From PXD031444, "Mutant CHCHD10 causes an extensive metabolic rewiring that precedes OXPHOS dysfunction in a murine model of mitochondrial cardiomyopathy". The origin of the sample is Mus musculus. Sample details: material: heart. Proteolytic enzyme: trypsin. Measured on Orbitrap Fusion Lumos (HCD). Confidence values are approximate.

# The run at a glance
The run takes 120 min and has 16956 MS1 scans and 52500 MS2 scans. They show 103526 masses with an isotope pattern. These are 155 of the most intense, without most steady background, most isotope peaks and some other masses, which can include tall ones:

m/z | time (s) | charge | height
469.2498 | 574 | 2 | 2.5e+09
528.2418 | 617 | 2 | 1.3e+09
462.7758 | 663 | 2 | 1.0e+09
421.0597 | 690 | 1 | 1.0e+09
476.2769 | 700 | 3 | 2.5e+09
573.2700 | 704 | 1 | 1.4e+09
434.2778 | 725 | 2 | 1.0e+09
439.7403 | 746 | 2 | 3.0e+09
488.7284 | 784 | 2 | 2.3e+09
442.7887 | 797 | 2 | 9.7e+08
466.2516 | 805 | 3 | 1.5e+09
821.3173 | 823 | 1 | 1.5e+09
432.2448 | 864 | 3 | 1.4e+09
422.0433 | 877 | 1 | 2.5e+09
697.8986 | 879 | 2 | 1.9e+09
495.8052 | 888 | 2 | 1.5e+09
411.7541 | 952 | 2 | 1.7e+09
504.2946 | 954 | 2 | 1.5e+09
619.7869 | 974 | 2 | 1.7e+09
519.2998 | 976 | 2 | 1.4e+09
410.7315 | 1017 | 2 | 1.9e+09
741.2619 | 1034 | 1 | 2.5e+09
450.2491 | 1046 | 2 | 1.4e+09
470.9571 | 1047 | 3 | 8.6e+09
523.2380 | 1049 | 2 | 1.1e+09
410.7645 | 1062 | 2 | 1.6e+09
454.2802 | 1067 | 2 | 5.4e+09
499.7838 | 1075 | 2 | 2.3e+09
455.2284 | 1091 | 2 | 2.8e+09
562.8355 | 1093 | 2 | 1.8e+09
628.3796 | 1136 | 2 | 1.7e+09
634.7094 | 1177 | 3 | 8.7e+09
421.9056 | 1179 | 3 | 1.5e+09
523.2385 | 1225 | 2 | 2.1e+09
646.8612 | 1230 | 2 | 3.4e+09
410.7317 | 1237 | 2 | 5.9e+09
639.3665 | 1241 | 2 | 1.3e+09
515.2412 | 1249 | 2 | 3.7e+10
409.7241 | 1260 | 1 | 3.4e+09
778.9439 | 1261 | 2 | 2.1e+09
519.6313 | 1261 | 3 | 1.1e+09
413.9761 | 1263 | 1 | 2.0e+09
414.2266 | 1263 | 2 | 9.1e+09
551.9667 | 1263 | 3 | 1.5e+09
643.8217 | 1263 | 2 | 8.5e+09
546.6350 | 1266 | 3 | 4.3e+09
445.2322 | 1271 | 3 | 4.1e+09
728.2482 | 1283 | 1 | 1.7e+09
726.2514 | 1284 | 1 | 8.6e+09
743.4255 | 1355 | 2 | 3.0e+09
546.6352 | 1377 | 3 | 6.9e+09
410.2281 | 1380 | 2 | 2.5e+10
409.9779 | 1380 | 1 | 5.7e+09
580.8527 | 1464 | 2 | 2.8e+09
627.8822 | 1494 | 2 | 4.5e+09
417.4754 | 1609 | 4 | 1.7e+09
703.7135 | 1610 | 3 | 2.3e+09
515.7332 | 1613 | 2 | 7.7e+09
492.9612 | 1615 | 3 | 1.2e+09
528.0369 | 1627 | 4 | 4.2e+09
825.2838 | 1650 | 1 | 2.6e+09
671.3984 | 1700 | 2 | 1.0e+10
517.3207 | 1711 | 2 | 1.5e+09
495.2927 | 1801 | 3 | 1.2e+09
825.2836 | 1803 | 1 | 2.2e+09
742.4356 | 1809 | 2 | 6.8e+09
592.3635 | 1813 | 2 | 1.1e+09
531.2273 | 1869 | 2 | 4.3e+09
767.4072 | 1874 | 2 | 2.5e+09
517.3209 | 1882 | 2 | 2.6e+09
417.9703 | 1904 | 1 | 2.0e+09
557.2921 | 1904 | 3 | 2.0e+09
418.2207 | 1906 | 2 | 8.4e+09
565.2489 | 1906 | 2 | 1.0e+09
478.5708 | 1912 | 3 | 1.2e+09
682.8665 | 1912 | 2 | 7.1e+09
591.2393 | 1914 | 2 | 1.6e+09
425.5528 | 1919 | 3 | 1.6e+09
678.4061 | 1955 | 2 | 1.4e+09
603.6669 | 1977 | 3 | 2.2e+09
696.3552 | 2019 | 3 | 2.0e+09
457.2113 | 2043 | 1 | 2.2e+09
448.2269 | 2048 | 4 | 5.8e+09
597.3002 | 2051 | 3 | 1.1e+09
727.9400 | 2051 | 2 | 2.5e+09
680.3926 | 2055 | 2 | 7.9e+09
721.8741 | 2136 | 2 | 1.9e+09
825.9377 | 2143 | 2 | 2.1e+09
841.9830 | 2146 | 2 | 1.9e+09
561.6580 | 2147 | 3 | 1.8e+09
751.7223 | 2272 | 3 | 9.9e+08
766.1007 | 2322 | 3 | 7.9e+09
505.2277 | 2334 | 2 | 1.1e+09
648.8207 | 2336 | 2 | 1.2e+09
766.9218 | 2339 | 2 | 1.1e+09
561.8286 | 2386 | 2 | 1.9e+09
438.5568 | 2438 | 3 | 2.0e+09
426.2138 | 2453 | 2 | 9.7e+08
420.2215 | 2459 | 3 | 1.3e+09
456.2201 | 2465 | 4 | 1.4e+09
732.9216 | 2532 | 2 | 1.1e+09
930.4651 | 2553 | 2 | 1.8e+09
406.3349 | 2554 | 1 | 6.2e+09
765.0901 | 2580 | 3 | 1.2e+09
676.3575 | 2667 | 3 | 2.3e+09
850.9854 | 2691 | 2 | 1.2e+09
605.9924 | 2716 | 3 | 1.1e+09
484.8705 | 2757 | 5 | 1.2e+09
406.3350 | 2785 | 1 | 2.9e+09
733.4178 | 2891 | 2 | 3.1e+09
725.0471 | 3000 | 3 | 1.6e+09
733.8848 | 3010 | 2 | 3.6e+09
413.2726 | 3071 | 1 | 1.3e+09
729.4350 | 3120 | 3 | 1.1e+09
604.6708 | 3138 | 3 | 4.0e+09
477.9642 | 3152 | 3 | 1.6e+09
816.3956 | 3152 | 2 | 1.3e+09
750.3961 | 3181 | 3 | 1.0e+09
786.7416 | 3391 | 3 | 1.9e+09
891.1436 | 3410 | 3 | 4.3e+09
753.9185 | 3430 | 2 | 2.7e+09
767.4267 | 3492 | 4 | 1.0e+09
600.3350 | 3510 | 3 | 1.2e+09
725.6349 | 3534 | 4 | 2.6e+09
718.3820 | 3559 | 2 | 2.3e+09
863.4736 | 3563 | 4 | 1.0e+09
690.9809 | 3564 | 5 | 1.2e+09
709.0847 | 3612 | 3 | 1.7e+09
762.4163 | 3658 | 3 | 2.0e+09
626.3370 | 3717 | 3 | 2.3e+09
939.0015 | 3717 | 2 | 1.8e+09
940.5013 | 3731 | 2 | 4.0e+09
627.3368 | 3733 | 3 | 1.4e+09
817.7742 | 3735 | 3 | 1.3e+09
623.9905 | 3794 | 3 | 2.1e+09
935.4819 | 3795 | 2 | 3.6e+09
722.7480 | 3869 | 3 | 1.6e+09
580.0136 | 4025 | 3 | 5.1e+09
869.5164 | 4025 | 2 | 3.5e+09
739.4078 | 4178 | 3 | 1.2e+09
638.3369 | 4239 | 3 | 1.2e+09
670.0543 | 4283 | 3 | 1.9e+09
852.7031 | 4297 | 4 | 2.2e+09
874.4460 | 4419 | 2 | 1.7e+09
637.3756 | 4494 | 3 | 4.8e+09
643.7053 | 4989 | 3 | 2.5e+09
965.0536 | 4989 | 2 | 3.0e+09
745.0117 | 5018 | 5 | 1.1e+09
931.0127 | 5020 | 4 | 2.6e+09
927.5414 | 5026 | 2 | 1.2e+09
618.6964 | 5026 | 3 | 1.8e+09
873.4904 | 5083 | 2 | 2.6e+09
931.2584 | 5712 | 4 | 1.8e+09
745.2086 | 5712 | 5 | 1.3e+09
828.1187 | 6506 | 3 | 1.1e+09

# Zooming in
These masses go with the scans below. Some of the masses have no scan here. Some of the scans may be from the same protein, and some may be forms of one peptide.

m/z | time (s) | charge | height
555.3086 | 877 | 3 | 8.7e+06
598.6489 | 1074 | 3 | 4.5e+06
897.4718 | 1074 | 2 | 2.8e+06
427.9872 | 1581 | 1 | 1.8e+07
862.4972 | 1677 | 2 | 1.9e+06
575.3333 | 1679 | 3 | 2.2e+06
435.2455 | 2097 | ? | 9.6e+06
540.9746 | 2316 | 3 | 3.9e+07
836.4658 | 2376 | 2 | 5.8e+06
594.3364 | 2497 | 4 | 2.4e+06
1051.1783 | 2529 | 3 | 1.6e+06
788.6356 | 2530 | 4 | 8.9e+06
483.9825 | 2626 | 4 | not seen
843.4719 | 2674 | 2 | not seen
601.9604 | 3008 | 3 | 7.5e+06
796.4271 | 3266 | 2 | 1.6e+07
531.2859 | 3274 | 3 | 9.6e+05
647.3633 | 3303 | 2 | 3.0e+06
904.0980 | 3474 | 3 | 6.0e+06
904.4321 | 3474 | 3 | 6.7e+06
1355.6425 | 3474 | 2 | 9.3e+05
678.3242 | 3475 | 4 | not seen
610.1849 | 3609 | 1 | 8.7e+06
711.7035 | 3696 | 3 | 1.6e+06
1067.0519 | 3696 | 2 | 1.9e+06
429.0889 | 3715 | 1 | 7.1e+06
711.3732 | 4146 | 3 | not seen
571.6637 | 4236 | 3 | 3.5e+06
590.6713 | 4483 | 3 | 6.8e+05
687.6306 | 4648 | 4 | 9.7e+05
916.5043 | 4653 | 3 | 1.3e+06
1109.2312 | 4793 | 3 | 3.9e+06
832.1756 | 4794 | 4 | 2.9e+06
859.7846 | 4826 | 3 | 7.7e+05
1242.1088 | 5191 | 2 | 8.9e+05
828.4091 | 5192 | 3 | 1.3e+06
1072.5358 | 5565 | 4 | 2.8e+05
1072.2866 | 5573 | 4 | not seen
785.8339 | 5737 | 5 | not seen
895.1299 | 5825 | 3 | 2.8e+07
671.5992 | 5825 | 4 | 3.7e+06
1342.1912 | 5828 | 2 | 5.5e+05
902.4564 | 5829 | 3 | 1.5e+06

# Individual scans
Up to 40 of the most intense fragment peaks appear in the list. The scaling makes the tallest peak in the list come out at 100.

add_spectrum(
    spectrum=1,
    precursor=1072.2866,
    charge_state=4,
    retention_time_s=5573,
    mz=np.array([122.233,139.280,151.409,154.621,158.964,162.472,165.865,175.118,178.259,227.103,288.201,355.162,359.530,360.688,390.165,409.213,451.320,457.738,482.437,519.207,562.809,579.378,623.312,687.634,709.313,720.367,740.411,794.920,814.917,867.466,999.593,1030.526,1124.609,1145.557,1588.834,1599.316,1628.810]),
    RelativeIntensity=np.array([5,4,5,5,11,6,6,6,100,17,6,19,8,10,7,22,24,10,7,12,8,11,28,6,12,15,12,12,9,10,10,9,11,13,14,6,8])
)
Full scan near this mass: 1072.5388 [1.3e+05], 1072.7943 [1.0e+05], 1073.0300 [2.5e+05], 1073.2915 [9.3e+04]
Match: (tmtpro)-TC(cam)GPPPPIDNGDITSLSLPEYEPLSSVDYQC(cam)QK(tmtpro)
Estimated confidence: 0.90
Also possible: none
Peak identities:
y1 451.320
y2 579.378
y4 867.466
y5 1030.526
y6 1145.557
y11²⁺ 814.917
b3 623.312
b4 720.367
b8 1124.609
PEY internal 390.165
PEYE internal 519.207

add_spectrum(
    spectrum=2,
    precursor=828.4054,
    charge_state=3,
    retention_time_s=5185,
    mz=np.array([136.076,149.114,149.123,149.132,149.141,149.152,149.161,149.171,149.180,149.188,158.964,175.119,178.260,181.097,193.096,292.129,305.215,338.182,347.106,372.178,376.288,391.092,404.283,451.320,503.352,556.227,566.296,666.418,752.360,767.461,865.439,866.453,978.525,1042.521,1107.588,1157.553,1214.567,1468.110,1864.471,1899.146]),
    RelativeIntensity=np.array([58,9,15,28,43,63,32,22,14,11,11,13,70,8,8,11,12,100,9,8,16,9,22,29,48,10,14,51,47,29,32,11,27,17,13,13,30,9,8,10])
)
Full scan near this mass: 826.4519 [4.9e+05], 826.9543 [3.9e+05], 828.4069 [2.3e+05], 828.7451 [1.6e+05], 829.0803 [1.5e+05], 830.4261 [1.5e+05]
Match: (tmtpro)-VVYTC(cam)DDGYQLLGEIDYR
Estimated confidence: 0.99
Also possible: none
Peak identities:
y1 175.119
y2 338.182
y4 566.296
y6 752.360
y7 865.439
y8 978.525
b1 404.283
b2 503.352
b3 666.418
b4 767.461
b6 1042.521
b7 1157.553
b8 1214.567
a1 376.288
YQ internal 292.129
C(cam)DD internal 391.092
immonium Y 136.076
tag ion 305.215

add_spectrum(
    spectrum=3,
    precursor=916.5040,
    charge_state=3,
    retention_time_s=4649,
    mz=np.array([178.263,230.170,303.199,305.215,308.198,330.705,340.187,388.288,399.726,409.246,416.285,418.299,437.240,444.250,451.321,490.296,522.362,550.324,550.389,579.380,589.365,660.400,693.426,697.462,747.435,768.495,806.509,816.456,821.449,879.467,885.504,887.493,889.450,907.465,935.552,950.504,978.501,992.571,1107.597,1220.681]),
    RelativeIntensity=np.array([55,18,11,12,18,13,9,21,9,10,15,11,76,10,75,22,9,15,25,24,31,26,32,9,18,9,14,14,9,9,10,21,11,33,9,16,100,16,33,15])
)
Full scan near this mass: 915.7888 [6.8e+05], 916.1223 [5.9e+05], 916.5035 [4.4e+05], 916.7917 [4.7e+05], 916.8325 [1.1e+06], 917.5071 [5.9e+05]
Match: (tmtpro)-GQVASC(cam)APPLEILN(deam)GEINGAK(tmtpro)
Estimated confidence: 0.99
Also possible: none
Peak identities:
y1 451.321
y2 522.362
y3 579.380
y4 693.426
y5 806.509
y6 935.552
y7 992.571
y8 1107.597
y9 1220.681
y14²⁺ 885.504
b2 490.296
b3 589.365
b4 660.400
b5 747.435
b6 907.465
b7 978.501
b6-H2O 889.450
a6 879.467
a7 950.504
PPL internal 308.198
PLE internal 340.187
PPLE internal 437.240
PPLEI internal 550.324
tag ion 305.215

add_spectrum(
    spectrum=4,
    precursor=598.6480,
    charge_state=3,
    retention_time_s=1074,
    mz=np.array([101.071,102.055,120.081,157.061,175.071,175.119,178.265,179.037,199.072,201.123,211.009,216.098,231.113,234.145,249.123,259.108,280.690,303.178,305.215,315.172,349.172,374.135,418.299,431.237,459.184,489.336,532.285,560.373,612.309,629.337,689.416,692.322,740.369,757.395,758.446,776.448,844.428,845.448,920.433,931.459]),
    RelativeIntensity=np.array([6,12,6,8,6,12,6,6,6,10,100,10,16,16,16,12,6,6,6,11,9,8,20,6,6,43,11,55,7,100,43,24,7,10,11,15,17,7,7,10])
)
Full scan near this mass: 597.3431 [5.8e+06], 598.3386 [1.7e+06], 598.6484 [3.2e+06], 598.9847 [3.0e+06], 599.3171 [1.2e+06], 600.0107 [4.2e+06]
Match: (tmtpro)-LAAESSSSQPTQQR
Estimated confidence: 0.99
Also possible: none
Peak identities:
y1 175.119
y2 303.178
y3 431.237
y4 532.285
y5 629.337
y5²⁺ 315.172
y6 757.395
y7 844.428
y8 931.459
b1 418.299
b2 489.336
b3 560.373
b4 689.416
b5 776.448
y5-NH3 612.309
y6-NH3 740.369
SS-H2O internal 157.061
SS internal 175.071
SQ internal 216.098
immonium Q 101.071
immonium E 102.055
tag ion 305.215

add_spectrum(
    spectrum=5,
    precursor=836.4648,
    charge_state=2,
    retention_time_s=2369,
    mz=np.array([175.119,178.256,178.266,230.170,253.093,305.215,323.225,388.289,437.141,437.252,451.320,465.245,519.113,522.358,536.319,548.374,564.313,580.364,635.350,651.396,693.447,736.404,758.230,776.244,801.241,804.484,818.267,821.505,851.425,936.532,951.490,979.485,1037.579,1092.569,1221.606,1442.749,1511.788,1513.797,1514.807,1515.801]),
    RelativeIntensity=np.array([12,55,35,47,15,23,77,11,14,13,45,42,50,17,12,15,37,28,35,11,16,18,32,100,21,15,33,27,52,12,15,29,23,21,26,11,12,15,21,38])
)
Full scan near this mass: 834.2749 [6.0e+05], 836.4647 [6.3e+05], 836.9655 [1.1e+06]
Match: (tmtpro)-C(cam)VATDQLEK(tmtpro)
Estimated confidence: 0.99
Also possible: none
Peak identities:
y1 451.320
y2 580.364
y3 693.447
y4 821.505
y5 936.532
y6 1037.579
b1 465.245
b2 564.313
b3 635.350
b4 736.404
b5 851.425
b6 979.485
b7 1092.569
b8 1221.606
y4-NH3 804.484
a1 437.252
a2 536.319
a6 951.490
tag ion 305.215

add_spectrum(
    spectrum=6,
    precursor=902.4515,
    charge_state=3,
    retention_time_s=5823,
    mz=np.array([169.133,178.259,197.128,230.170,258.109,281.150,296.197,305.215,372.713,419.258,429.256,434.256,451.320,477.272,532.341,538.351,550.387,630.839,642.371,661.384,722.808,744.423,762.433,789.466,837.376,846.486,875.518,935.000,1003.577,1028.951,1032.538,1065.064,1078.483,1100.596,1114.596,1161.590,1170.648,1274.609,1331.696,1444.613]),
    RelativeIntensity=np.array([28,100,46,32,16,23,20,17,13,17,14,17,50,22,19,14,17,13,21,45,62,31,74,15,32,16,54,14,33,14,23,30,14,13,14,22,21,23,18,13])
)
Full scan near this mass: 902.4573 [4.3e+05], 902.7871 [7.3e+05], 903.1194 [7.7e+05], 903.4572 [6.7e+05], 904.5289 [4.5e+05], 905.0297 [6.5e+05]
Match: (tmtpro)-EC(cam)GADGWINDIPLC(cam)EVVK(tmtpro) with a sodium ion in place of a proton (+21.982 Da); the site is not settled
Estimated confidence: 0.40
Also possible: none
Peak identities:
y1 451.320
y2 550.387
y13²⁺ 935.000
b1 434.256
b5 837.376
b10 1444.613
tag ion 305.215

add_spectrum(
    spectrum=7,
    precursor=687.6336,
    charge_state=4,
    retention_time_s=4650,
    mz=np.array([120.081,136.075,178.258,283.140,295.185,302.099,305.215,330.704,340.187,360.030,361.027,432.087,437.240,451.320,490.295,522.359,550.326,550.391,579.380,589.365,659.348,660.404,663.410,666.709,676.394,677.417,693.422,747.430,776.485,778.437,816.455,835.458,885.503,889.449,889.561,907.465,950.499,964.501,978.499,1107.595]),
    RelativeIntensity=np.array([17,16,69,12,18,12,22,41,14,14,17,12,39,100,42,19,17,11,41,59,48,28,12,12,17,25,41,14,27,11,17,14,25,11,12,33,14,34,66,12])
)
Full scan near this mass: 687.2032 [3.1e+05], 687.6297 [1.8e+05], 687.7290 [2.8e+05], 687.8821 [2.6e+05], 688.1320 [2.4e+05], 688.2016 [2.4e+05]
Match: (tmtpro)-GQVASC(cam)APPLEILN(deam)GEINGAK(tmtpro)
Estimated confidence: 0.50
Also possible: (tmtpro)-GQVASC(cam)APPLEILNGEINGAK(tmtpro) via the M+1 peak - 0.40
Either deamidation, or the instrument picked a heavier isotope.
Peak identities for the first candidate:
y1 451.320
y2 522.359
y3 579.380
y4 693.422
y8 1107.595
y14²⁺ 885.503
b2 490.295
b3 589.365
b4 660.404
b5 747.430
b6 907.465
b7 978.499
y4-NH3 676.394
b6-H2O 889.449
N(deam)GE internal 302.099
PLE internal 340.187
PPLE internal 437.240
PPLEI internal 550.326
PPLEIL internal 663.410
tag ion 305.215

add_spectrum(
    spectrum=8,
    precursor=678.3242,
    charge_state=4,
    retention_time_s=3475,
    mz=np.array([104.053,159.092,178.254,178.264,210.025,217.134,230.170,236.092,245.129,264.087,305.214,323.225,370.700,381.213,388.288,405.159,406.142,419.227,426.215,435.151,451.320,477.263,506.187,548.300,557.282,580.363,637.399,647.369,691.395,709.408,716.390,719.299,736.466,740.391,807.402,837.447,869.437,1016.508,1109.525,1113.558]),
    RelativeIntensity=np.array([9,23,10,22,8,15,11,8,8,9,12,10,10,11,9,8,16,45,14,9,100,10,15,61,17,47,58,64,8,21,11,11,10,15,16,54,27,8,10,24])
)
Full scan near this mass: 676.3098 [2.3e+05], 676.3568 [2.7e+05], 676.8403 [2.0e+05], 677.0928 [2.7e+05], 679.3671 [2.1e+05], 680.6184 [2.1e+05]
Match: (tmtpro)-GDAVC(cam)TGSGWSSQPFC(cam)EEK(tmtpro)
Estimated confidence: 0.99
Also possible: none
Peak identities:
y1 451.320
y2 580.363
y3 709.408
y4 869.437
y5 1016.508
y6 1113.558
y6²⁺ 557.282
b2 477.263
b3 548.300
b4 647.369
b5 807.402
b9 1109.525
y3-H2O 691.395
y4-H2O²⁺ 426.215
PF-CO internal 217.134
PF internal 245.129
PFC(cam) internal 405.159
C(cam)TGS internal 406.142
immonium W 159.092
tag ion 305.214

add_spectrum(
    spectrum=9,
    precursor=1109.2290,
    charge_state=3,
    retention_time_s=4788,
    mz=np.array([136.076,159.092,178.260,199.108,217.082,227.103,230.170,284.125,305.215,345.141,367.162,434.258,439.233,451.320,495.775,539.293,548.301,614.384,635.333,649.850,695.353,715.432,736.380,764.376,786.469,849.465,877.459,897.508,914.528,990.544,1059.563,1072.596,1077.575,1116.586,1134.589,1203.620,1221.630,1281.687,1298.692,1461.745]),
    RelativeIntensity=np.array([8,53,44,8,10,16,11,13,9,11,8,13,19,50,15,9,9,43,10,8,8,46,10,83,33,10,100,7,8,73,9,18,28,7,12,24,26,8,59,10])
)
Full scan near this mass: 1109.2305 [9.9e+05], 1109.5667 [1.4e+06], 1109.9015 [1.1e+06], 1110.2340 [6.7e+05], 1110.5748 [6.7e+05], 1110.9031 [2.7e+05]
Match: (tmtpro)-ENSEILSGSWSEQLYPEGTQATYK(tmtpro)
Estimated confidence: 0.99
Also possible: none
Peak identities:
y1 451.320
y2 614.384
y3 715.432
y4 786.469
y5 914.528
y7 1072.596
y9 1298.692
y9²⁺ 649.850
y10 1461.745
b1 434.258
b2 548.301
b3 635.333
b4 764.376
b5 877.459
b6 990.544
b7 1077.575
b8 1134.589
b9 1221.630
y5-NH3 897.508
b7-H2O 1059.563
b8-H2O 1116.586
b9-H2O 1203.620
a4 736.380
a5 849.465
PE-CO internal 199.108
SE internal 217.082
PE internal 227.103
PEG internal 284.125
SEQ internal 345.141
immonium Y 136.076
immonium W 159.092
tag ion 305.215

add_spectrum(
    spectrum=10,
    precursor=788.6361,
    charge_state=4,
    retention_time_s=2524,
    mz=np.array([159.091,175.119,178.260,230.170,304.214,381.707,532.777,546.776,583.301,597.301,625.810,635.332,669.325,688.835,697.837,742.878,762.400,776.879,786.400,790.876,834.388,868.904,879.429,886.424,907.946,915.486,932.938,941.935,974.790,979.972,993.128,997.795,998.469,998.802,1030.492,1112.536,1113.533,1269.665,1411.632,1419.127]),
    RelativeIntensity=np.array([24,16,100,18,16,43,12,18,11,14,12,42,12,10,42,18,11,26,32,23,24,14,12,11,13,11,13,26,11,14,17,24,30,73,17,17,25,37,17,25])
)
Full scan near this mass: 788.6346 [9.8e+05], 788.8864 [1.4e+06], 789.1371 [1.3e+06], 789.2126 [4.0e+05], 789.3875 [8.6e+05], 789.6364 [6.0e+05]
Match: (tmtpro)-ERGDAVC(cam)TGSGWSSQPFC(cam)EEK(tmtpro)R
Estimated confidence: 0.99
Also possible: none
Peak identities:
y1 175.119
y2²⁺ 304.214
y7 1269.665
y7²⁺ 635.332
y9²⁺ 742.878
y10²⁺ 786.400
y11²⁺ 879.429
y12²⁺ 907.946
y14²⁺ 979.972
y15²⁺ 1030.492
b4 762.400
b4²⁺ 381.707
b7²⁺ 546.776
b8²⁺ 597.301
b9²⁺ 625.810
b10²⁺ 669.325
b11²⁺ 697.837
b12²⁺ 790.876
b13²⁺ 834.388
b15²⁺ 941.935
b6-NH3 915.486
b11-H2O²⁺ 688.835
b14-H2O²⁺ 868.904
b15-H2O²⁺ 932.938
immonium W 159.091

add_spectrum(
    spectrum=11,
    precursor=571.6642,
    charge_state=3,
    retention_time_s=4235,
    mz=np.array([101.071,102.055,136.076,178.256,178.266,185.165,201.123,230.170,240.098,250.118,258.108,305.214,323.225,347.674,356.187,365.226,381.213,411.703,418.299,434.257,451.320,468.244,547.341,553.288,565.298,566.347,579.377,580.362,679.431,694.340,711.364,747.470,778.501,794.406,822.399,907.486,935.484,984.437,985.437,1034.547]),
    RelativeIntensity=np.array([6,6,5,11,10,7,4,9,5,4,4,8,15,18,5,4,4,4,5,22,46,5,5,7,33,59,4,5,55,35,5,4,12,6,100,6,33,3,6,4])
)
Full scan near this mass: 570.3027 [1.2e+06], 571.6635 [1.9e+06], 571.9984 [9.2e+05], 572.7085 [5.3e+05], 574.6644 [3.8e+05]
Match: (tmtpro)-EMEQLVLDK(tmtpro)
Estimated confidence: 0.99
Also possible: none
Peak identities:
y1 451.320
y2 566.347
y3 679.431
y4 778.501
b1 434.257
b2 565.298
b3 694.340
b4 822.399
b5 935.484
b6 1034.547
a4 794.406
a5 907.486
EQ-H2O internal 240.098
EQ internal 258.108
immonium Q 101.071
immonium E 102.055
tag ion 305.214

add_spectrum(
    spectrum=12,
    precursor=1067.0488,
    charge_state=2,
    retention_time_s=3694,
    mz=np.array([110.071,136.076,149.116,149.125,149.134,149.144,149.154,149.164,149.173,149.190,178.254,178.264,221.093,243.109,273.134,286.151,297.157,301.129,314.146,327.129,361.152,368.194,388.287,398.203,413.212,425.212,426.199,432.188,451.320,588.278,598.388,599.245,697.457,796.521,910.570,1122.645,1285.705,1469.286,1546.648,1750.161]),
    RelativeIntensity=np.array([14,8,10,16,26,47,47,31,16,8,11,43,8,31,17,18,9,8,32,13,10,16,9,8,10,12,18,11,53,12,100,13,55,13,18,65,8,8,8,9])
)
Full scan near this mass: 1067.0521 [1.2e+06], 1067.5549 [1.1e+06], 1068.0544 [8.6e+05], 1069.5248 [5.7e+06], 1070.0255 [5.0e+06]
Match: GANAVGYTNYPDNVVFK(tmtpro)
Estimated confidence: 0.99
Also possible: none
Peak identities:
y1 451.320
y2 598.388
y3 697.457
y4 796.521
y5 910.570
y7 1122.645
y8 1285.705
b3 243.109
b4 314.146
b5 413.212
a4 286.151
GY internal 221.093
PDN internal 327.129
PDNV internal 426.199
immonium Y 136.076

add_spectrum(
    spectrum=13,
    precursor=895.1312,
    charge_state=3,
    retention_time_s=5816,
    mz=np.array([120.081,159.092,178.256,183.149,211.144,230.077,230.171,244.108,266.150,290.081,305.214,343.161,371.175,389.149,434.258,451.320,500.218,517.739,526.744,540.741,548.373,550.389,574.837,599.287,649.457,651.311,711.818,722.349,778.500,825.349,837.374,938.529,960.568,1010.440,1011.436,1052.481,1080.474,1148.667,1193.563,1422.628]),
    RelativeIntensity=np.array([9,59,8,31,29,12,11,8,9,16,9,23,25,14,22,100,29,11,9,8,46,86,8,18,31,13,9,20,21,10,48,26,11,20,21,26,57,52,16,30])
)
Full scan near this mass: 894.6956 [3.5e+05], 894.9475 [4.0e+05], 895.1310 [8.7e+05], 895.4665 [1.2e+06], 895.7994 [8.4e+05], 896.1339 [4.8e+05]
Match: (tmtpro)-EC(cam)GADGWINDIPLC(cam)EVVK(tmtpro)
Estimated confidence: 0.99
Also possible: none
Peak identities:
y1 451.320
y2 550.389
y3 649.457
y4 778.500
y5 938.529
y7 1148.667
y7²⁺ 574.837
b1 434.258
b3 651.311
b4 722.349
b5 837.374
b7 1080.474
b8 1193.563
b10 1422.628
a7 1052.481
IP-CO internal 183.149
IP internal 211.144
ND internal 230.077
GW internal 244.108
C(cam)E internal 290.081
IND internal 343.161
PLC(cam) internal 371.175
C(cam)EV internal 389.149
PLC(cam)E internal 500.218
PLC(cam)EV internal 599.287
immonium W 159.092
tag ion 305.214

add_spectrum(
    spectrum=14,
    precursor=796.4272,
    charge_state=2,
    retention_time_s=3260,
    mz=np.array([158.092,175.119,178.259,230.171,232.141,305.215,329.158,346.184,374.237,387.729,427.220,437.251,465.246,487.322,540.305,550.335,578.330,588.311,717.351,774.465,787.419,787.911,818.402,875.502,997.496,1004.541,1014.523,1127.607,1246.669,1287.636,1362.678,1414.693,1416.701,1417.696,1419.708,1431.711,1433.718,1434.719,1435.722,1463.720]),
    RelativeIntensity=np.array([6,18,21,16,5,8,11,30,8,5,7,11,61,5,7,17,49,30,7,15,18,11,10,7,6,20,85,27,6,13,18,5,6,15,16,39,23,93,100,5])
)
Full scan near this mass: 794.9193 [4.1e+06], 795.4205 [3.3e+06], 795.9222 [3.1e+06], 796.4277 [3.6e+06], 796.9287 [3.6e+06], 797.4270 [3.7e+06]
Match: (tmtpro)-C(cam)LPVTELENGR
Estimated confidence: 0.99
Also possible: none
Peak identities:
y1 175.119
y2 232.141
y3 346.184
y5 588.311
y6 717.351
y7 818.402
y9 1014.523
y10 1127.607
b1 465.246
b2 578.330
b5 875.502
b6 1004.541
b8 1246.669
y1-NH3 158.092
y3-NH3 329.158
y9-NH3 997.496
a1 437.251
a2 550.335
prec-H2O²⁺ 787.419
prec-NH3²⁺ 787.911
PVTE internal 427.220
PVTEL internal 540.305
tag ion 305.215

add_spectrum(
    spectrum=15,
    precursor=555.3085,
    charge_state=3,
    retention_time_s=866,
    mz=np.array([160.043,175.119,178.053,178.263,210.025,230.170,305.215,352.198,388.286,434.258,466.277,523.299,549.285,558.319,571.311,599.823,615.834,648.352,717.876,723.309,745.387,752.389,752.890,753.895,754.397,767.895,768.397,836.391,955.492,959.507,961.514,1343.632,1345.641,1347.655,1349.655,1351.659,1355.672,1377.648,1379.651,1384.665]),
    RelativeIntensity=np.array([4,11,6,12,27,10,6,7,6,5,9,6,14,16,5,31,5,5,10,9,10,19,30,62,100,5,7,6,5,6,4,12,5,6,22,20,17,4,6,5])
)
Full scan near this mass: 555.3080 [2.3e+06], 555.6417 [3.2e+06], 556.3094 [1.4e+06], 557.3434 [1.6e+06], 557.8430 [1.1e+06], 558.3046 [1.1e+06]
Match: (tmtpro)-EDC(cam)K(tmtpro)GPPPR
Estimated confidence: 0.99
Also possible: none
Peak identities:
y1 175.119
y4 466.277
y5 523.299
y7²⁺ 558.319
y8²⁺ 615.834
b1 434.258
b2 549.285
b4²⁺ 571.311
b5²⁺ 599.823
b6²⁺ 648.352
y3-NH3 352.198
tag ion 305.215

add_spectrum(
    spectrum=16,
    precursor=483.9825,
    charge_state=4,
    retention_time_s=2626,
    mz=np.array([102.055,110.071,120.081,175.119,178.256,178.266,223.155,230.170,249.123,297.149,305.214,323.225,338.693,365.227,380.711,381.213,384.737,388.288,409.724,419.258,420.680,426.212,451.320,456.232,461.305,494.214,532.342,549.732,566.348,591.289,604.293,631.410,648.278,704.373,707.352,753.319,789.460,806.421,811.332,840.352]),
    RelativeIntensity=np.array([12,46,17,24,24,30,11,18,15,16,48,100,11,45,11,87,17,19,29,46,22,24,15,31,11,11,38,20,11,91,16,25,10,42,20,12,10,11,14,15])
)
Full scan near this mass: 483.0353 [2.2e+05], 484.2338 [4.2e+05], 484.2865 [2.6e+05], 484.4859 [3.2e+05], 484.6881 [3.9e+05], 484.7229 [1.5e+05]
Match: YRVGDLLEFSC(cam)HSGHR
Estimated confidence: 0.99
Also possible: none
Peak identities:
y1 175.119
y4 456.232
y5²⁺ 297.149
y6 753.319
y7 840.352
y7²⁺ 420.680
y8²⁺ 494.214
b5 591.289
b6 704.373
y9-H2O²⁺ 549.732
immonium E 102.055
immonium H 110.071
immonium F 120.081

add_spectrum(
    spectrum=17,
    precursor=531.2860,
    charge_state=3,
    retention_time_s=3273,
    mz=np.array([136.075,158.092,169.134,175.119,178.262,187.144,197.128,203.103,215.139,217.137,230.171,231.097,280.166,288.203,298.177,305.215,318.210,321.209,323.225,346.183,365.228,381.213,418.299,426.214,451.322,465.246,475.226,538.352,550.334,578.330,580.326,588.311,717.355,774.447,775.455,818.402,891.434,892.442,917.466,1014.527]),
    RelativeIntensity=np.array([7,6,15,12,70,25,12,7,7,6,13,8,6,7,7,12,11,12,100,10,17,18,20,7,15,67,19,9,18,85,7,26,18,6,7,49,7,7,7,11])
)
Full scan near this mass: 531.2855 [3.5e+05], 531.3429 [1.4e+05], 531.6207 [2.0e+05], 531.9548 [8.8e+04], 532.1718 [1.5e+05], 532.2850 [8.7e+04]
The same neutral mass as scan 14, in a different charge state and at about the same time. Shared peaks include that scan's b1, b2, y1, y3, y5, y6, y7 and y9.
Match: (tmtpro)-C(cam)LPVTELENGR
Estimated confidence: 0.99
Also possible: none
Peak identities:
y1 175.119
y3 346.183
y4 475.226
y5 588.311
y6 717.355
y7 818.402
y8 917.466
y9 1014.527
b1 465.246
b2 578.330
b4 774.447
y1-NH3 158.092
a2 550.334
PV-CO internal 169.134
PV internal 197.128
TE-CO internal 203.103
TE internal 231.097
PVT-H2O internal 280.166
PVT internal 298.177
tag ion 305.215

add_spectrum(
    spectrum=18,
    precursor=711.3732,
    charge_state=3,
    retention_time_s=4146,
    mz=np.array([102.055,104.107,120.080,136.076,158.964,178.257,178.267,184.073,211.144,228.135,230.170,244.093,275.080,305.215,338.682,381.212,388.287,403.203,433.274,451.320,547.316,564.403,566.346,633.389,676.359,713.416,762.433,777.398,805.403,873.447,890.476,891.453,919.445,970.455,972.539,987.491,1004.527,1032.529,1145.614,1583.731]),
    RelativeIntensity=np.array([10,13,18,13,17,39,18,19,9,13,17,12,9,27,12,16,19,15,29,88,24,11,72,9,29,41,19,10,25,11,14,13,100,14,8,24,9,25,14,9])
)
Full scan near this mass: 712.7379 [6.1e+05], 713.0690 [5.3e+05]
Match: (tmtpro)-QNEENILNC(cam)FDK(tmtpro)
Estimated confidence: 0.99
Also possible: none
Peak identities:
y1 451.320
y2 566.346
y3 713.416
y4 873.447
y5 987.491
b1 433.274
b2 547.316
b3 676.359
b4 805.403
b5 919.445
b6 1032.529
b7 1145.614
y5-NH3 970.455
a5 891.453
a6 1004.527
NI internal 228.135
NE internal 244.093
NC(cam) internal 275.080
immonium E 102.055
immonium F 120.080
tag ion 305.215

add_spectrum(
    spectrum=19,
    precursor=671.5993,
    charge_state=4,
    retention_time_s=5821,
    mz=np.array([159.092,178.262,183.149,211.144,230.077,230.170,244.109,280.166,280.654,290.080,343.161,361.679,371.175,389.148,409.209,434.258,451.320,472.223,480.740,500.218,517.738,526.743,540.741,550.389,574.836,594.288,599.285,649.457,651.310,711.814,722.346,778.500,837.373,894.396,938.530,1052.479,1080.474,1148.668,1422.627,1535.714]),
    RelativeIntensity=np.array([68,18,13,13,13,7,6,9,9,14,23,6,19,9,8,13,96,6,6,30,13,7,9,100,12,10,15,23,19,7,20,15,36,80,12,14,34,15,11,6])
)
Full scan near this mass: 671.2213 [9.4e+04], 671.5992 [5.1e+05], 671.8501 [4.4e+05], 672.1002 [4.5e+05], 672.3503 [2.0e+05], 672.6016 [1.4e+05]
The same neutral mass as scan 13, in a different charge state and at about the same time. Recurring here: scan 13's b10, y1, y2, y3, y4, y5, y7 and y7²⁺.
Match: (tmtpro)-EC(cam)GADGWINDIPLC(cam)EVVK(tmtpro)
Estimated confidence: 0.99
Also possible: none
Peak identities:
y1 451.320
y2 550.389
y3 649.457
y4 778.500
y5 938.530
y7 1148.668
y7²⁺ 574.836
b1 434.258
b2 594.288
b3 651.310
b4 722.346
b5 837.373
b6 894.396
b7 1080.474
b10 1422.627
b11 1535.714
a7 1052.479
IP-CO internal 183.149
IP internal 211.144
ND internal 230.077
GW internal 244.109
C(cam)E internal 290.080
IND internal 343.161
PLC(cam) internal 371.175
C(cam)EV internal 389.148
PLC(cam)E internal 500.218
PLC(cam)EV internal 599.285
immonium W 159.092

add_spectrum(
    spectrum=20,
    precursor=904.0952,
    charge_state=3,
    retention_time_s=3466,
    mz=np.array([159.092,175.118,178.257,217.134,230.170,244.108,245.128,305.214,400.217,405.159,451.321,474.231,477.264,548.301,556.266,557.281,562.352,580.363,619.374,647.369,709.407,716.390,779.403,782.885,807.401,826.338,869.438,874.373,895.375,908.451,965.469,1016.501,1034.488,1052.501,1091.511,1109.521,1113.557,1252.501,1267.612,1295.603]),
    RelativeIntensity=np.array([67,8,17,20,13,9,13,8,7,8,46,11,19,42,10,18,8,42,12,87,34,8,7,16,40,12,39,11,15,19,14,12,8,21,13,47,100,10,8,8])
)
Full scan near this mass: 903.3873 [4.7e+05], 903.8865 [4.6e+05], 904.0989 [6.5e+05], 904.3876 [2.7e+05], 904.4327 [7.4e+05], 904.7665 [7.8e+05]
The same neutral mass as scan 8, in a different charge state and at about the same time. Recurring here: that scan's b9, y1, y2, y3, y4, y5, y6 and y6²⁺.
Match: (tmtpro)-GDAVC(cam)TGSGWSSQPFC(cam)EEK(tmtpro)
Estimated confidence: 0.99
Also possible: none
Peak identities:
y1 451.321
y2 580.363
y3 709.407
y4 869.438
y5 1016.501
y6 1113.557
y6²⁺ 557.281
b2 477.264
b3 548.301
b4 647.369
b5 807.401
b6 908.451
b7 965.469
b8 1052.501
b9 1109.521
b10 1295.603
y2-H2O 562.352
b8-H2O 1034.488
b9-H2O 1091.511
a4 619.374
a5 779.403
a10 1267.612
PF-CO internal 217.134
GW internal 244.108
PF internal 245.128
PFC(cam) internal 405.159
immonium W 159.092
tag ion 305.214

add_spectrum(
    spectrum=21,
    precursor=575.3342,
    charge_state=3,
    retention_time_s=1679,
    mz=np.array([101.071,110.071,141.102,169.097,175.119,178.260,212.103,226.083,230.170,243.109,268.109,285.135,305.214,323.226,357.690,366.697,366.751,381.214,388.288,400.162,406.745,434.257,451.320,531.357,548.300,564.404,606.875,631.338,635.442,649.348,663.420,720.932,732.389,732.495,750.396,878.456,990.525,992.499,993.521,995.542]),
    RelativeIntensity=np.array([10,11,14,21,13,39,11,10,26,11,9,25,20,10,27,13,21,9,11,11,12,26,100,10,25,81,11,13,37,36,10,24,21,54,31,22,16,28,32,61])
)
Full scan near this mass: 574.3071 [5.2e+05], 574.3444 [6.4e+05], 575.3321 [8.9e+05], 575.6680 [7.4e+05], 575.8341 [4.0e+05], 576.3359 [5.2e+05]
Match: (tmtpro)-ENTTQNPALK(tmtpro)
Estimated confidence: 0.99
Also possible: none
Peak identities:
y1 451.320
y2 564.404
y3 635.442
y4 732.495
y4²⁺ 366.751
b1 434.257
b2 548.300
b3 649.348
b4 750.396
b5 878.456
b6 992.499
b3-H2O 631.338
b4-H2O 732.389
PA-CO internal 141.102
PA internal 169.097
NP internal 212.103
QN internal 243.109
immonium Q 101.071
tag ion 305.214

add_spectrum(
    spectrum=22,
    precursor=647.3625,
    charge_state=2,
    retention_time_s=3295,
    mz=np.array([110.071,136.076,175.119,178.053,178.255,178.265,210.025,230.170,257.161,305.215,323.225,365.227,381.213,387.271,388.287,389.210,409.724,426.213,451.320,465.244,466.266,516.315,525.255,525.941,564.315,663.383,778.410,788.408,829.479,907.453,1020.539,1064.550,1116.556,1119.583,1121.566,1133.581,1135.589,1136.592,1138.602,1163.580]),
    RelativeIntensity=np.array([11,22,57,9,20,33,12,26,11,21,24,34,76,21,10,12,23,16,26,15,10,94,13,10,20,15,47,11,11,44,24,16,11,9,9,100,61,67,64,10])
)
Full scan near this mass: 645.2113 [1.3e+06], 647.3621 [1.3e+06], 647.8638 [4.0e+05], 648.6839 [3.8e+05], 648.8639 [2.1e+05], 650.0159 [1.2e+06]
Match: (tmtpro)-C(cam)VVDELVR
Estimated confidence: 0.99
Also possible: none
Peak identities:
y1 175.119
y3 387.271
y4 516.315
y7 829.479
b1 465.244
b2 564.315
b3 663.383
b4 778.410
b5 907.453
b6 1020.539
y2-NH3 257.161
tag ion 305.215

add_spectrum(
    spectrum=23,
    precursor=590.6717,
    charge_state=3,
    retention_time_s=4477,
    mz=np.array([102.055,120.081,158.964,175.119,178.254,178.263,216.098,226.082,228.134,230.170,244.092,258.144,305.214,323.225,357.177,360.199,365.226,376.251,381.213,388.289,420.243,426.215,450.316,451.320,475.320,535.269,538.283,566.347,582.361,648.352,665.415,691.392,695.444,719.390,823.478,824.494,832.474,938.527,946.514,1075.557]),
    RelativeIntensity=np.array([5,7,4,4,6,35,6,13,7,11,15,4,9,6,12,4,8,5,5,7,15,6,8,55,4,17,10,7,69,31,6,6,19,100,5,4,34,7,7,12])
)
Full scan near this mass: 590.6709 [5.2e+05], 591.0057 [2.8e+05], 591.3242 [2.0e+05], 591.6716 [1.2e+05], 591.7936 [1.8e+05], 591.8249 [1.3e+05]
Match: (tmtpro)-N(deam)DIAINELMK(tmtpro)
Estimated confidence: 0.99
Also possible: none
Peak identities:
y1 451.320
y2 582.361
y3 695.444
y4 824.494
y5 938.527
b1 420.243
b2 535.269
b3 648.352
b4 719.390
b5 832.474
b6 946.514
b7 1075.557
a4 691.392
NE-CO internal 216.098
NE-H2O internal 226.082
IN internal 228.134
NE internal 244.092
INE internal 357.177
immonium E 102.055
tag ion 305.214

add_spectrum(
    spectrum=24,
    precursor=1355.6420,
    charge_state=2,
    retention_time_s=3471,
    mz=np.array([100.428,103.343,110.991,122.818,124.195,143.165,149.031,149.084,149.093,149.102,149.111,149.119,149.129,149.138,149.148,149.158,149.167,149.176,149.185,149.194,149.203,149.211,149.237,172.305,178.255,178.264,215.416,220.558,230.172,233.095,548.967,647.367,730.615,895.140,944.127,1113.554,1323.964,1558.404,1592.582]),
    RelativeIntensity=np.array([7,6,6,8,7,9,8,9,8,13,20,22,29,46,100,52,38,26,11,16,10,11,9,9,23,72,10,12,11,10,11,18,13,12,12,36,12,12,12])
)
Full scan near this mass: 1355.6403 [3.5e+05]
Match: (tmtpro)-GDAVC(cam)TGSGWSSQPFC(cam)EEK(tmtpro)
Estimated confidence: 0.60
Also possible: none
Peak identities:
y6 1113.554
b4 647.367

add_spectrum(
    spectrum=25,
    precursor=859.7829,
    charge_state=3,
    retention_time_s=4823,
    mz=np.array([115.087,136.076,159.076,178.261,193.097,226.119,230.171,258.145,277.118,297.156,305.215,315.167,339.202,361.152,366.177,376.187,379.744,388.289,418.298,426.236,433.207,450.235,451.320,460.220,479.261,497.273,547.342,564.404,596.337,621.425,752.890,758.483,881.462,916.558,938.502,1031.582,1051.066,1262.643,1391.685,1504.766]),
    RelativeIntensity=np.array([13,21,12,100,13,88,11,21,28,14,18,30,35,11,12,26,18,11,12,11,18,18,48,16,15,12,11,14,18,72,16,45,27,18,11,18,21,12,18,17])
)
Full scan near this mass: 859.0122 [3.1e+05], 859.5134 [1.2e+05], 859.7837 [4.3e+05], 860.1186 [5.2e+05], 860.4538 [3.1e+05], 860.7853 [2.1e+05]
Match: TGVGYPQLSAVIEC(cam)ADSAHGLK(tmtpro)
Estimated confidence: 0.99
Also possible: none
Peak identities:
y1 451.320
y2 564.404
y3 621.425
y4 758.483
y4²⁺ 379.744
y6 916.558
y7 1031.582
y9 1262.643
y10 1391.685
y11 1504.766
y11²⁺ 752.890
y14²⁺ 881.462
b2 159.076
b3 258.145
b4 315.167
b4-H2O 297.156
b5-H2O 460.220
PQ internal 226.119
PQL internal 339.202
PQLS internal 426.236
PQLSA internal 497.273
PQLSAV internal 596.337
immonium Y 136.076
tag ion 305.215

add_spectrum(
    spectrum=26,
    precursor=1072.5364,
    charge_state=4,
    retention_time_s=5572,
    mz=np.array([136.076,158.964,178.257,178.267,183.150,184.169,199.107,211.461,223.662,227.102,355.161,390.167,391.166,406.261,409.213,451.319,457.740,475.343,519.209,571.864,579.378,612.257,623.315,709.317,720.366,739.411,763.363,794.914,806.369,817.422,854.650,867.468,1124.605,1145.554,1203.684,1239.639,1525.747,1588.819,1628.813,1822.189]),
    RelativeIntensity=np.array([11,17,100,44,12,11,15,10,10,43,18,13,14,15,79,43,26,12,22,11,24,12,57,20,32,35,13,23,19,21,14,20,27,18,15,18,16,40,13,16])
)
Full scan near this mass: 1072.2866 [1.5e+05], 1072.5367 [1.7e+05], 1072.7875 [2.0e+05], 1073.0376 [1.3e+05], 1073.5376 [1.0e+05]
Match: (tmtpro)-TC(cam)GPPPPIDNGDITSLSLPEYEPLSSVDYQC(cam)QK(tmtpro) via the M+1 peak
Estimated confidence: 0.90
Also possible: none
Peak identities:
y1 451.319
y2 579.378
y3 739.411
y4 867.468
y6 1145.554
y11 1628.813
b1 406.261
b3 623.315
b4 720.366
b5 817.422
b8 1124.605
b9 1239.639
b12 1525.747
PEY internal 390.167
PEYE internal 519.209
immonium Y 136.076

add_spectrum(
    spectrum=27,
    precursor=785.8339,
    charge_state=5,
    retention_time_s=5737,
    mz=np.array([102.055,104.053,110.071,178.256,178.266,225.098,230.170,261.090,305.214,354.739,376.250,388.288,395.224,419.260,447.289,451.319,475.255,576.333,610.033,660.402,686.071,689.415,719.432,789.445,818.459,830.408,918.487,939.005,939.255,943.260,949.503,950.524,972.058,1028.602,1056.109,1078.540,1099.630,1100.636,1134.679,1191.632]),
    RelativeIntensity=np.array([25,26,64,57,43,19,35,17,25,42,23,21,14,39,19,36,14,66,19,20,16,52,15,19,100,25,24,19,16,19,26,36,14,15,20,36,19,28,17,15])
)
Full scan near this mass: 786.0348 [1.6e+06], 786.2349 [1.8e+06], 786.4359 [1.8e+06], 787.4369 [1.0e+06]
Match: (tmtpro)-AAELEMELNEHSLVIDTLK(tmtpro)EVDETRK(tmtpro)
Estimated confidence: 0.90
Also possible: none
Peak identities:
y1 451.319
y3²⁺ 354.739
y4²⁺ 419.260
b1 376.250
b2 447.289
b3 576.333
b4 689.415
b5 818.459
b6 949.503
b7 1078.540
b8 1191.632
HS internal 225.098
EM internal 261.090
immonium E 102.055
immonium M 104.053
immonium H 110.071
tag ion 305.214

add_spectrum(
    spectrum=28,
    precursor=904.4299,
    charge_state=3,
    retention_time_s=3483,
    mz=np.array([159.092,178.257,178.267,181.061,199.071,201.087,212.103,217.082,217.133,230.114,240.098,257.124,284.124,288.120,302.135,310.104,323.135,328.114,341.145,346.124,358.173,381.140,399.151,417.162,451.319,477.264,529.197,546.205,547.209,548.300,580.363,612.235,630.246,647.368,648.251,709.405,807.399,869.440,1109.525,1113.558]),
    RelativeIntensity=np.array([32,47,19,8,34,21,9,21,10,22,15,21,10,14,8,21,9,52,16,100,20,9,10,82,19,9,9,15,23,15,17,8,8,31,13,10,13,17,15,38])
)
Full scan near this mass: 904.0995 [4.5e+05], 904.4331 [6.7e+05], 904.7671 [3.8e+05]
Match: (tmtpro)-GDAVC(cam)TGSGWSSQPFC(cam)EEK(tmtpro) via the M+1 peak
Estimated confidence: 0.98
Also possible: none
Peak identities:
y1 451.319
y2 580.363
y3 709.405
y4 869.440
y6 1113.558
b2 477.264
b3 548.300
b4 647.368
b5 807.399
b9 1109.525
immonium W 159.092

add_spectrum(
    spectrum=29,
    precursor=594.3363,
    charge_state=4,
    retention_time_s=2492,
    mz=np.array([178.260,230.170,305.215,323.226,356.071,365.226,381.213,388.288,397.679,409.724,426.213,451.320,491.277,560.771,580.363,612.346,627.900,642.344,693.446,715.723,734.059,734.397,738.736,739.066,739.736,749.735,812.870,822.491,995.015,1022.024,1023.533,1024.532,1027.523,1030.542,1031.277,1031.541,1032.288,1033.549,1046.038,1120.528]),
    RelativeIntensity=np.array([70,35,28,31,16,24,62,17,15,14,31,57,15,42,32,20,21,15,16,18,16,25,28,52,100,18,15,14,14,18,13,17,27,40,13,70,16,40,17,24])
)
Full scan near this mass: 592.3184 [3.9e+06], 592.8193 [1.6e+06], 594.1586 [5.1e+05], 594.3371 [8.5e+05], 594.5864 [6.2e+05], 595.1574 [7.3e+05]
Match: (tmtpro)-RDENWDK(tmtpro)EIEK(tmtpro)
Estimated confidence: 0.99
Also possible: none
Peak identities:
y1 451.320
y2 580.363
y3 693.446
y4 822.491
y5²⁺ 627.900
b6 1120.528
b6²⁺ 560.771
tag ion 305.215

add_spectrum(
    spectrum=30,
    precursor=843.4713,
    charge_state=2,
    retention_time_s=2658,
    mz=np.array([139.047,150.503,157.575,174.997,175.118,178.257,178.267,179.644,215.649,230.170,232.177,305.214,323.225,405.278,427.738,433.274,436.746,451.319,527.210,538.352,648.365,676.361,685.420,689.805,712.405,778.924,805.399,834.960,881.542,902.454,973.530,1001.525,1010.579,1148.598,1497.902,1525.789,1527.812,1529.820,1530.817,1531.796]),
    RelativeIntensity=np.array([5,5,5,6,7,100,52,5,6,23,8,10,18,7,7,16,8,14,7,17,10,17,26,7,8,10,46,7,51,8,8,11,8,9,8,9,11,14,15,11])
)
Match: (tmtpro)-QNEEPVFSK(tmtpro)
Estimated confidence: 0.99
Also possible: none
Peak identities:
y1 451.319
y2 538.352
y3 685.420
y5 881.542
y6 1010.579
b1 433.274
b3 676.361
b4 805.399
b5 902.454
b6 1001.525
b7 1148.598
a1 405.278
a3 648.365
a6 973.530
prec-NH3²⁺ 834.960
tag ion 305.214

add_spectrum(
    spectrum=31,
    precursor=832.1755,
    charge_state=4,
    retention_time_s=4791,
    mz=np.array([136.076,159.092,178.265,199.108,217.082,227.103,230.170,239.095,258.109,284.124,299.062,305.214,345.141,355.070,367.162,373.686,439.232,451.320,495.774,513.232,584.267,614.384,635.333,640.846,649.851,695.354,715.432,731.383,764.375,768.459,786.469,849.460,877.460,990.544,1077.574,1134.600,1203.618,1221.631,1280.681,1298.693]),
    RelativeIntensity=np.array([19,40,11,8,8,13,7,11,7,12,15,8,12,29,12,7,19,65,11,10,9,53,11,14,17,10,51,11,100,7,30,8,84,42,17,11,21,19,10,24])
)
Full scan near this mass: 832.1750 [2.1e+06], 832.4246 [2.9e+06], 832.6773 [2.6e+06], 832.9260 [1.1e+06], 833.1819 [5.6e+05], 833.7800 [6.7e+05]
The same neutral mass as scan 9, at another charge and at about the same time. Recurring here: that scan's b8, b9, y1, y2, y3, y4, y9 and y9²⁺.
Match: (tmtpro)-ENSEILSGSWSEQLYPEGTQATYK(tmtpro)
Estimated confidence: 0.99
Also possible: none
Peak identities:
y1 451.320
y2 614.384
y3 715.432
y4 786.469
y9 1298.693
y9²⁺ 649.851
y10²⁺ 731.383
y22⁴⁺ 695.354
b3 635.333
b4 764.375
b5 877.460
b6 990.544
b7 1077.574
b8 1134.600
b9 1221.631
y4-H2O 768.459
y9-H2O 1280.681
y9-H2O²⁺ 640.846
b9-H2O 1203.618
a5 849.460
PE-CO internal 199.108
SE internal 217.082
PE internal 227.103
EQ internal 258.109
PEG internal 284.124
SEQ internal 345.141
PEGTQ internal 513.232
PEGTQA internal 584.267
immonium Y 136.076
immonium W 159.092
tag ion 305.214

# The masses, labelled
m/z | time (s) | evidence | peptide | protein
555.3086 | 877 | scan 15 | (tmtpro)-EDC(cam)K(tmtpro)GPPPR | Cfh
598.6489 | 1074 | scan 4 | (tmtpro)-LAAESSSSQPTQQR | Dtna
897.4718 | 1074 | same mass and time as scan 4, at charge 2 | (tmtpro)-LAAESSSSQPTQQR | Dtna
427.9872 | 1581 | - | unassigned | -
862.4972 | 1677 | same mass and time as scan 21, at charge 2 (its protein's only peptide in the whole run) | (tmtpro)-ENTTQNPALK(tmtpro) | Flad1 (rests on one peptide)
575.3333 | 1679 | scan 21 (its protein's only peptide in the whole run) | (tmtpro)-ENTTQNPALK(tmtpro) | Flad1 (rests on one peptide)
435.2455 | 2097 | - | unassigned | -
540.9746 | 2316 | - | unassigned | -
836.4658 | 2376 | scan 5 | (tmtpro)-C(cam)VATDQLEK(tmtpro) | Cfh
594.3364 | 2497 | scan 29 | (tmtpro)-RDENWDK(tmtpro)EIEK(tmtpro) | Syap1
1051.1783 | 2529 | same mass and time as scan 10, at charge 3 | (tmtpro)-ERGDAVC(cam)TGSGWSSQPFC(cam)EEK(tmtpro)R | Cfh
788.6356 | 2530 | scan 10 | (tmtpro)-ERGDAVC(cam)TGSGWSSQPFC(cam)EEK(tmtpro)R | Cfh
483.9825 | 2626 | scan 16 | YRVGDLLEFSC(cam)HSGHR | Cfh
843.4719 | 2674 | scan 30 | (tmtpro)-QNEEPVFSK(tmtpro) | Dpp6
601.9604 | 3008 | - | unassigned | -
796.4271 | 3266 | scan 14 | (tmtpro)-C(cam)LPVTELENGR | Cfh
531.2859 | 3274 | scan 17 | (tmtpro)-C(cam)LPVTELENGR | Cfh
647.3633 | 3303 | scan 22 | (tmtpro)-C(cam)VVDELVR | Cars2
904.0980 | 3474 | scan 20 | (tmtpro)-GDAVC(cam)TGSGWSSQPFC(cam)EEK(tmtpro) | Cfh
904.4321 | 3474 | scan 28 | (tmtpro)-GDAVC(cam)TGSGWSSQPFC(cam)EEK(tmtpro) via the M+1 peak | Cfh
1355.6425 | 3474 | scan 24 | (tmtpro)-GDAVC(cam)TGSGWSSQPFC(cam)EEK(tmtpro) (uncertain) | Cfh, if the peptide is right
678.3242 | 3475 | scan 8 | (tmtpro)-GDAVC(cam)TGSGWSSQPFC(cam)EEK(tmtpro) | Cfh
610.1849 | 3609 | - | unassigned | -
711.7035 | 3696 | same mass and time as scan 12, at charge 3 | GANAVGYTNYPDNVVFK(tmtpro) | Pc
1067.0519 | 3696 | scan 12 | GANAVGYTNYPDNVVFK(tmtpro) | Pc
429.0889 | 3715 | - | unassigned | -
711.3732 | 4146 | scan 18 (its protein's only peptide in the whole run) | (tmtpro)-QNEENILNC(cam)FDK(tmtpro) | Prpf39 (rests on one peptide)
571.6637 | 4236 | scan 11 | (tmtpro)-EMEQLVLDK(tmtpro) | Syap1
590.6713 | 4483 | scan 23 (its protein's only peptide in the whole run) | (tmtpro)-N(deam)DIAINELMK(tmtpro) | Psmd7 (rests on one peptide)
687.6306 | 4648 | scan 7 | (tmtpro)-GQVASC(cam)APPLEILN(deam)GEINGAK(tmtpro) (uncertain) | Cfh
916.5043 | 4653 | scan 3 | (tmtpro)-GQVASC(cam)APPLEILN(deam)GEINGAK(tmtpro) | Cfh
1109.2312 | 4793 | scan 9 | (tmtpro)-ENSEILSGSWSEQLYPEGTQATYK(tmtpro) | Cfh
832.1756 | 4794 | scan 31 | (tmtpro)-ENSEILSGSWSEQLYPEGTQATYK(tmtpro) | Cfh
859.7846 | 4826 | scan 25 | TGVGYPQLSAVIEC(cam)ADSAHGLK(tmtpro) | Gmpr
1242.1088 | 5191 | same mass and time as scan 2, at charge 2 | (tmtpro)-VVYTC(cam)DDGYQLLGEIDYR | Cfh
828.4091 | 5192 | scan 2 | (tmtpro)-VVYTC(cam)DDGYQLLGEIDYR | Cfh
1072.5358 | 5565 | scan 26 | (tmtpro)-TC(cam)GPPPPIDNGDITSLSLPEYEPLSSVDYQC(cam)QK(tmtpro) via the M+1 peak | a variant or close relative of Cfh
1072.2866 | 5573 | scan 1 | (tmtpro)-TC(cam)GPPPPIDNGDITSLSLPEYEPLSSVDYQC(cam)QK(tmtpro) | a variant or close relative of Cfh
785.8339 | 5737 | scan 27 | (tmtpro)-AAELEMELNEHSLVIDTLK(tmtpro)EVDETRK(tmtpro) | Pfdn2
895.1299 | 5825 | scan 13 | (tmtpro)-EC(cam)GADGWINDIPLC(cam)EVVK(tmtpro) | Cfh
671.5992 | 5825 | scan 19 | (tmtpro)-EC(cam)GADGWINDIPLC(cam)EVVK(tmtpro) | Cfh
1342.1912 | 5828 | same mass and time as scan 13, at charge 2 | (tmtpro)-EC(cam)GADGWINDIPLC(cam)EVVK(tmtpro) | Cfh
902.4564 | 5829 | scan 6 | (tmtpro)-EC(cam)GADGWINDIPLC(cam)EVVK(tmtpro) with a sodium ion in place of a proton (+21.982 Da); the site is not settled (only a guess) | Cfh, if the peptide is right

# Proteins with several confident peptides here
- Scans 1, 2, 3, 5, 7, 8, 9, 10, 13, 14, 15, 16, 17, 19, 20, 26, 28 and 31: 11 peptides of Complement factor H (Cfh, P06909) or of its close relatives. Scans 6 and 24 may belong here too.
- Scans 11 and 29: 2 peptides of Synapse-associated protein 1 (Syap1, Q9D5V6). These scans cover residues 307-315 and 350-360 of its 365 residues.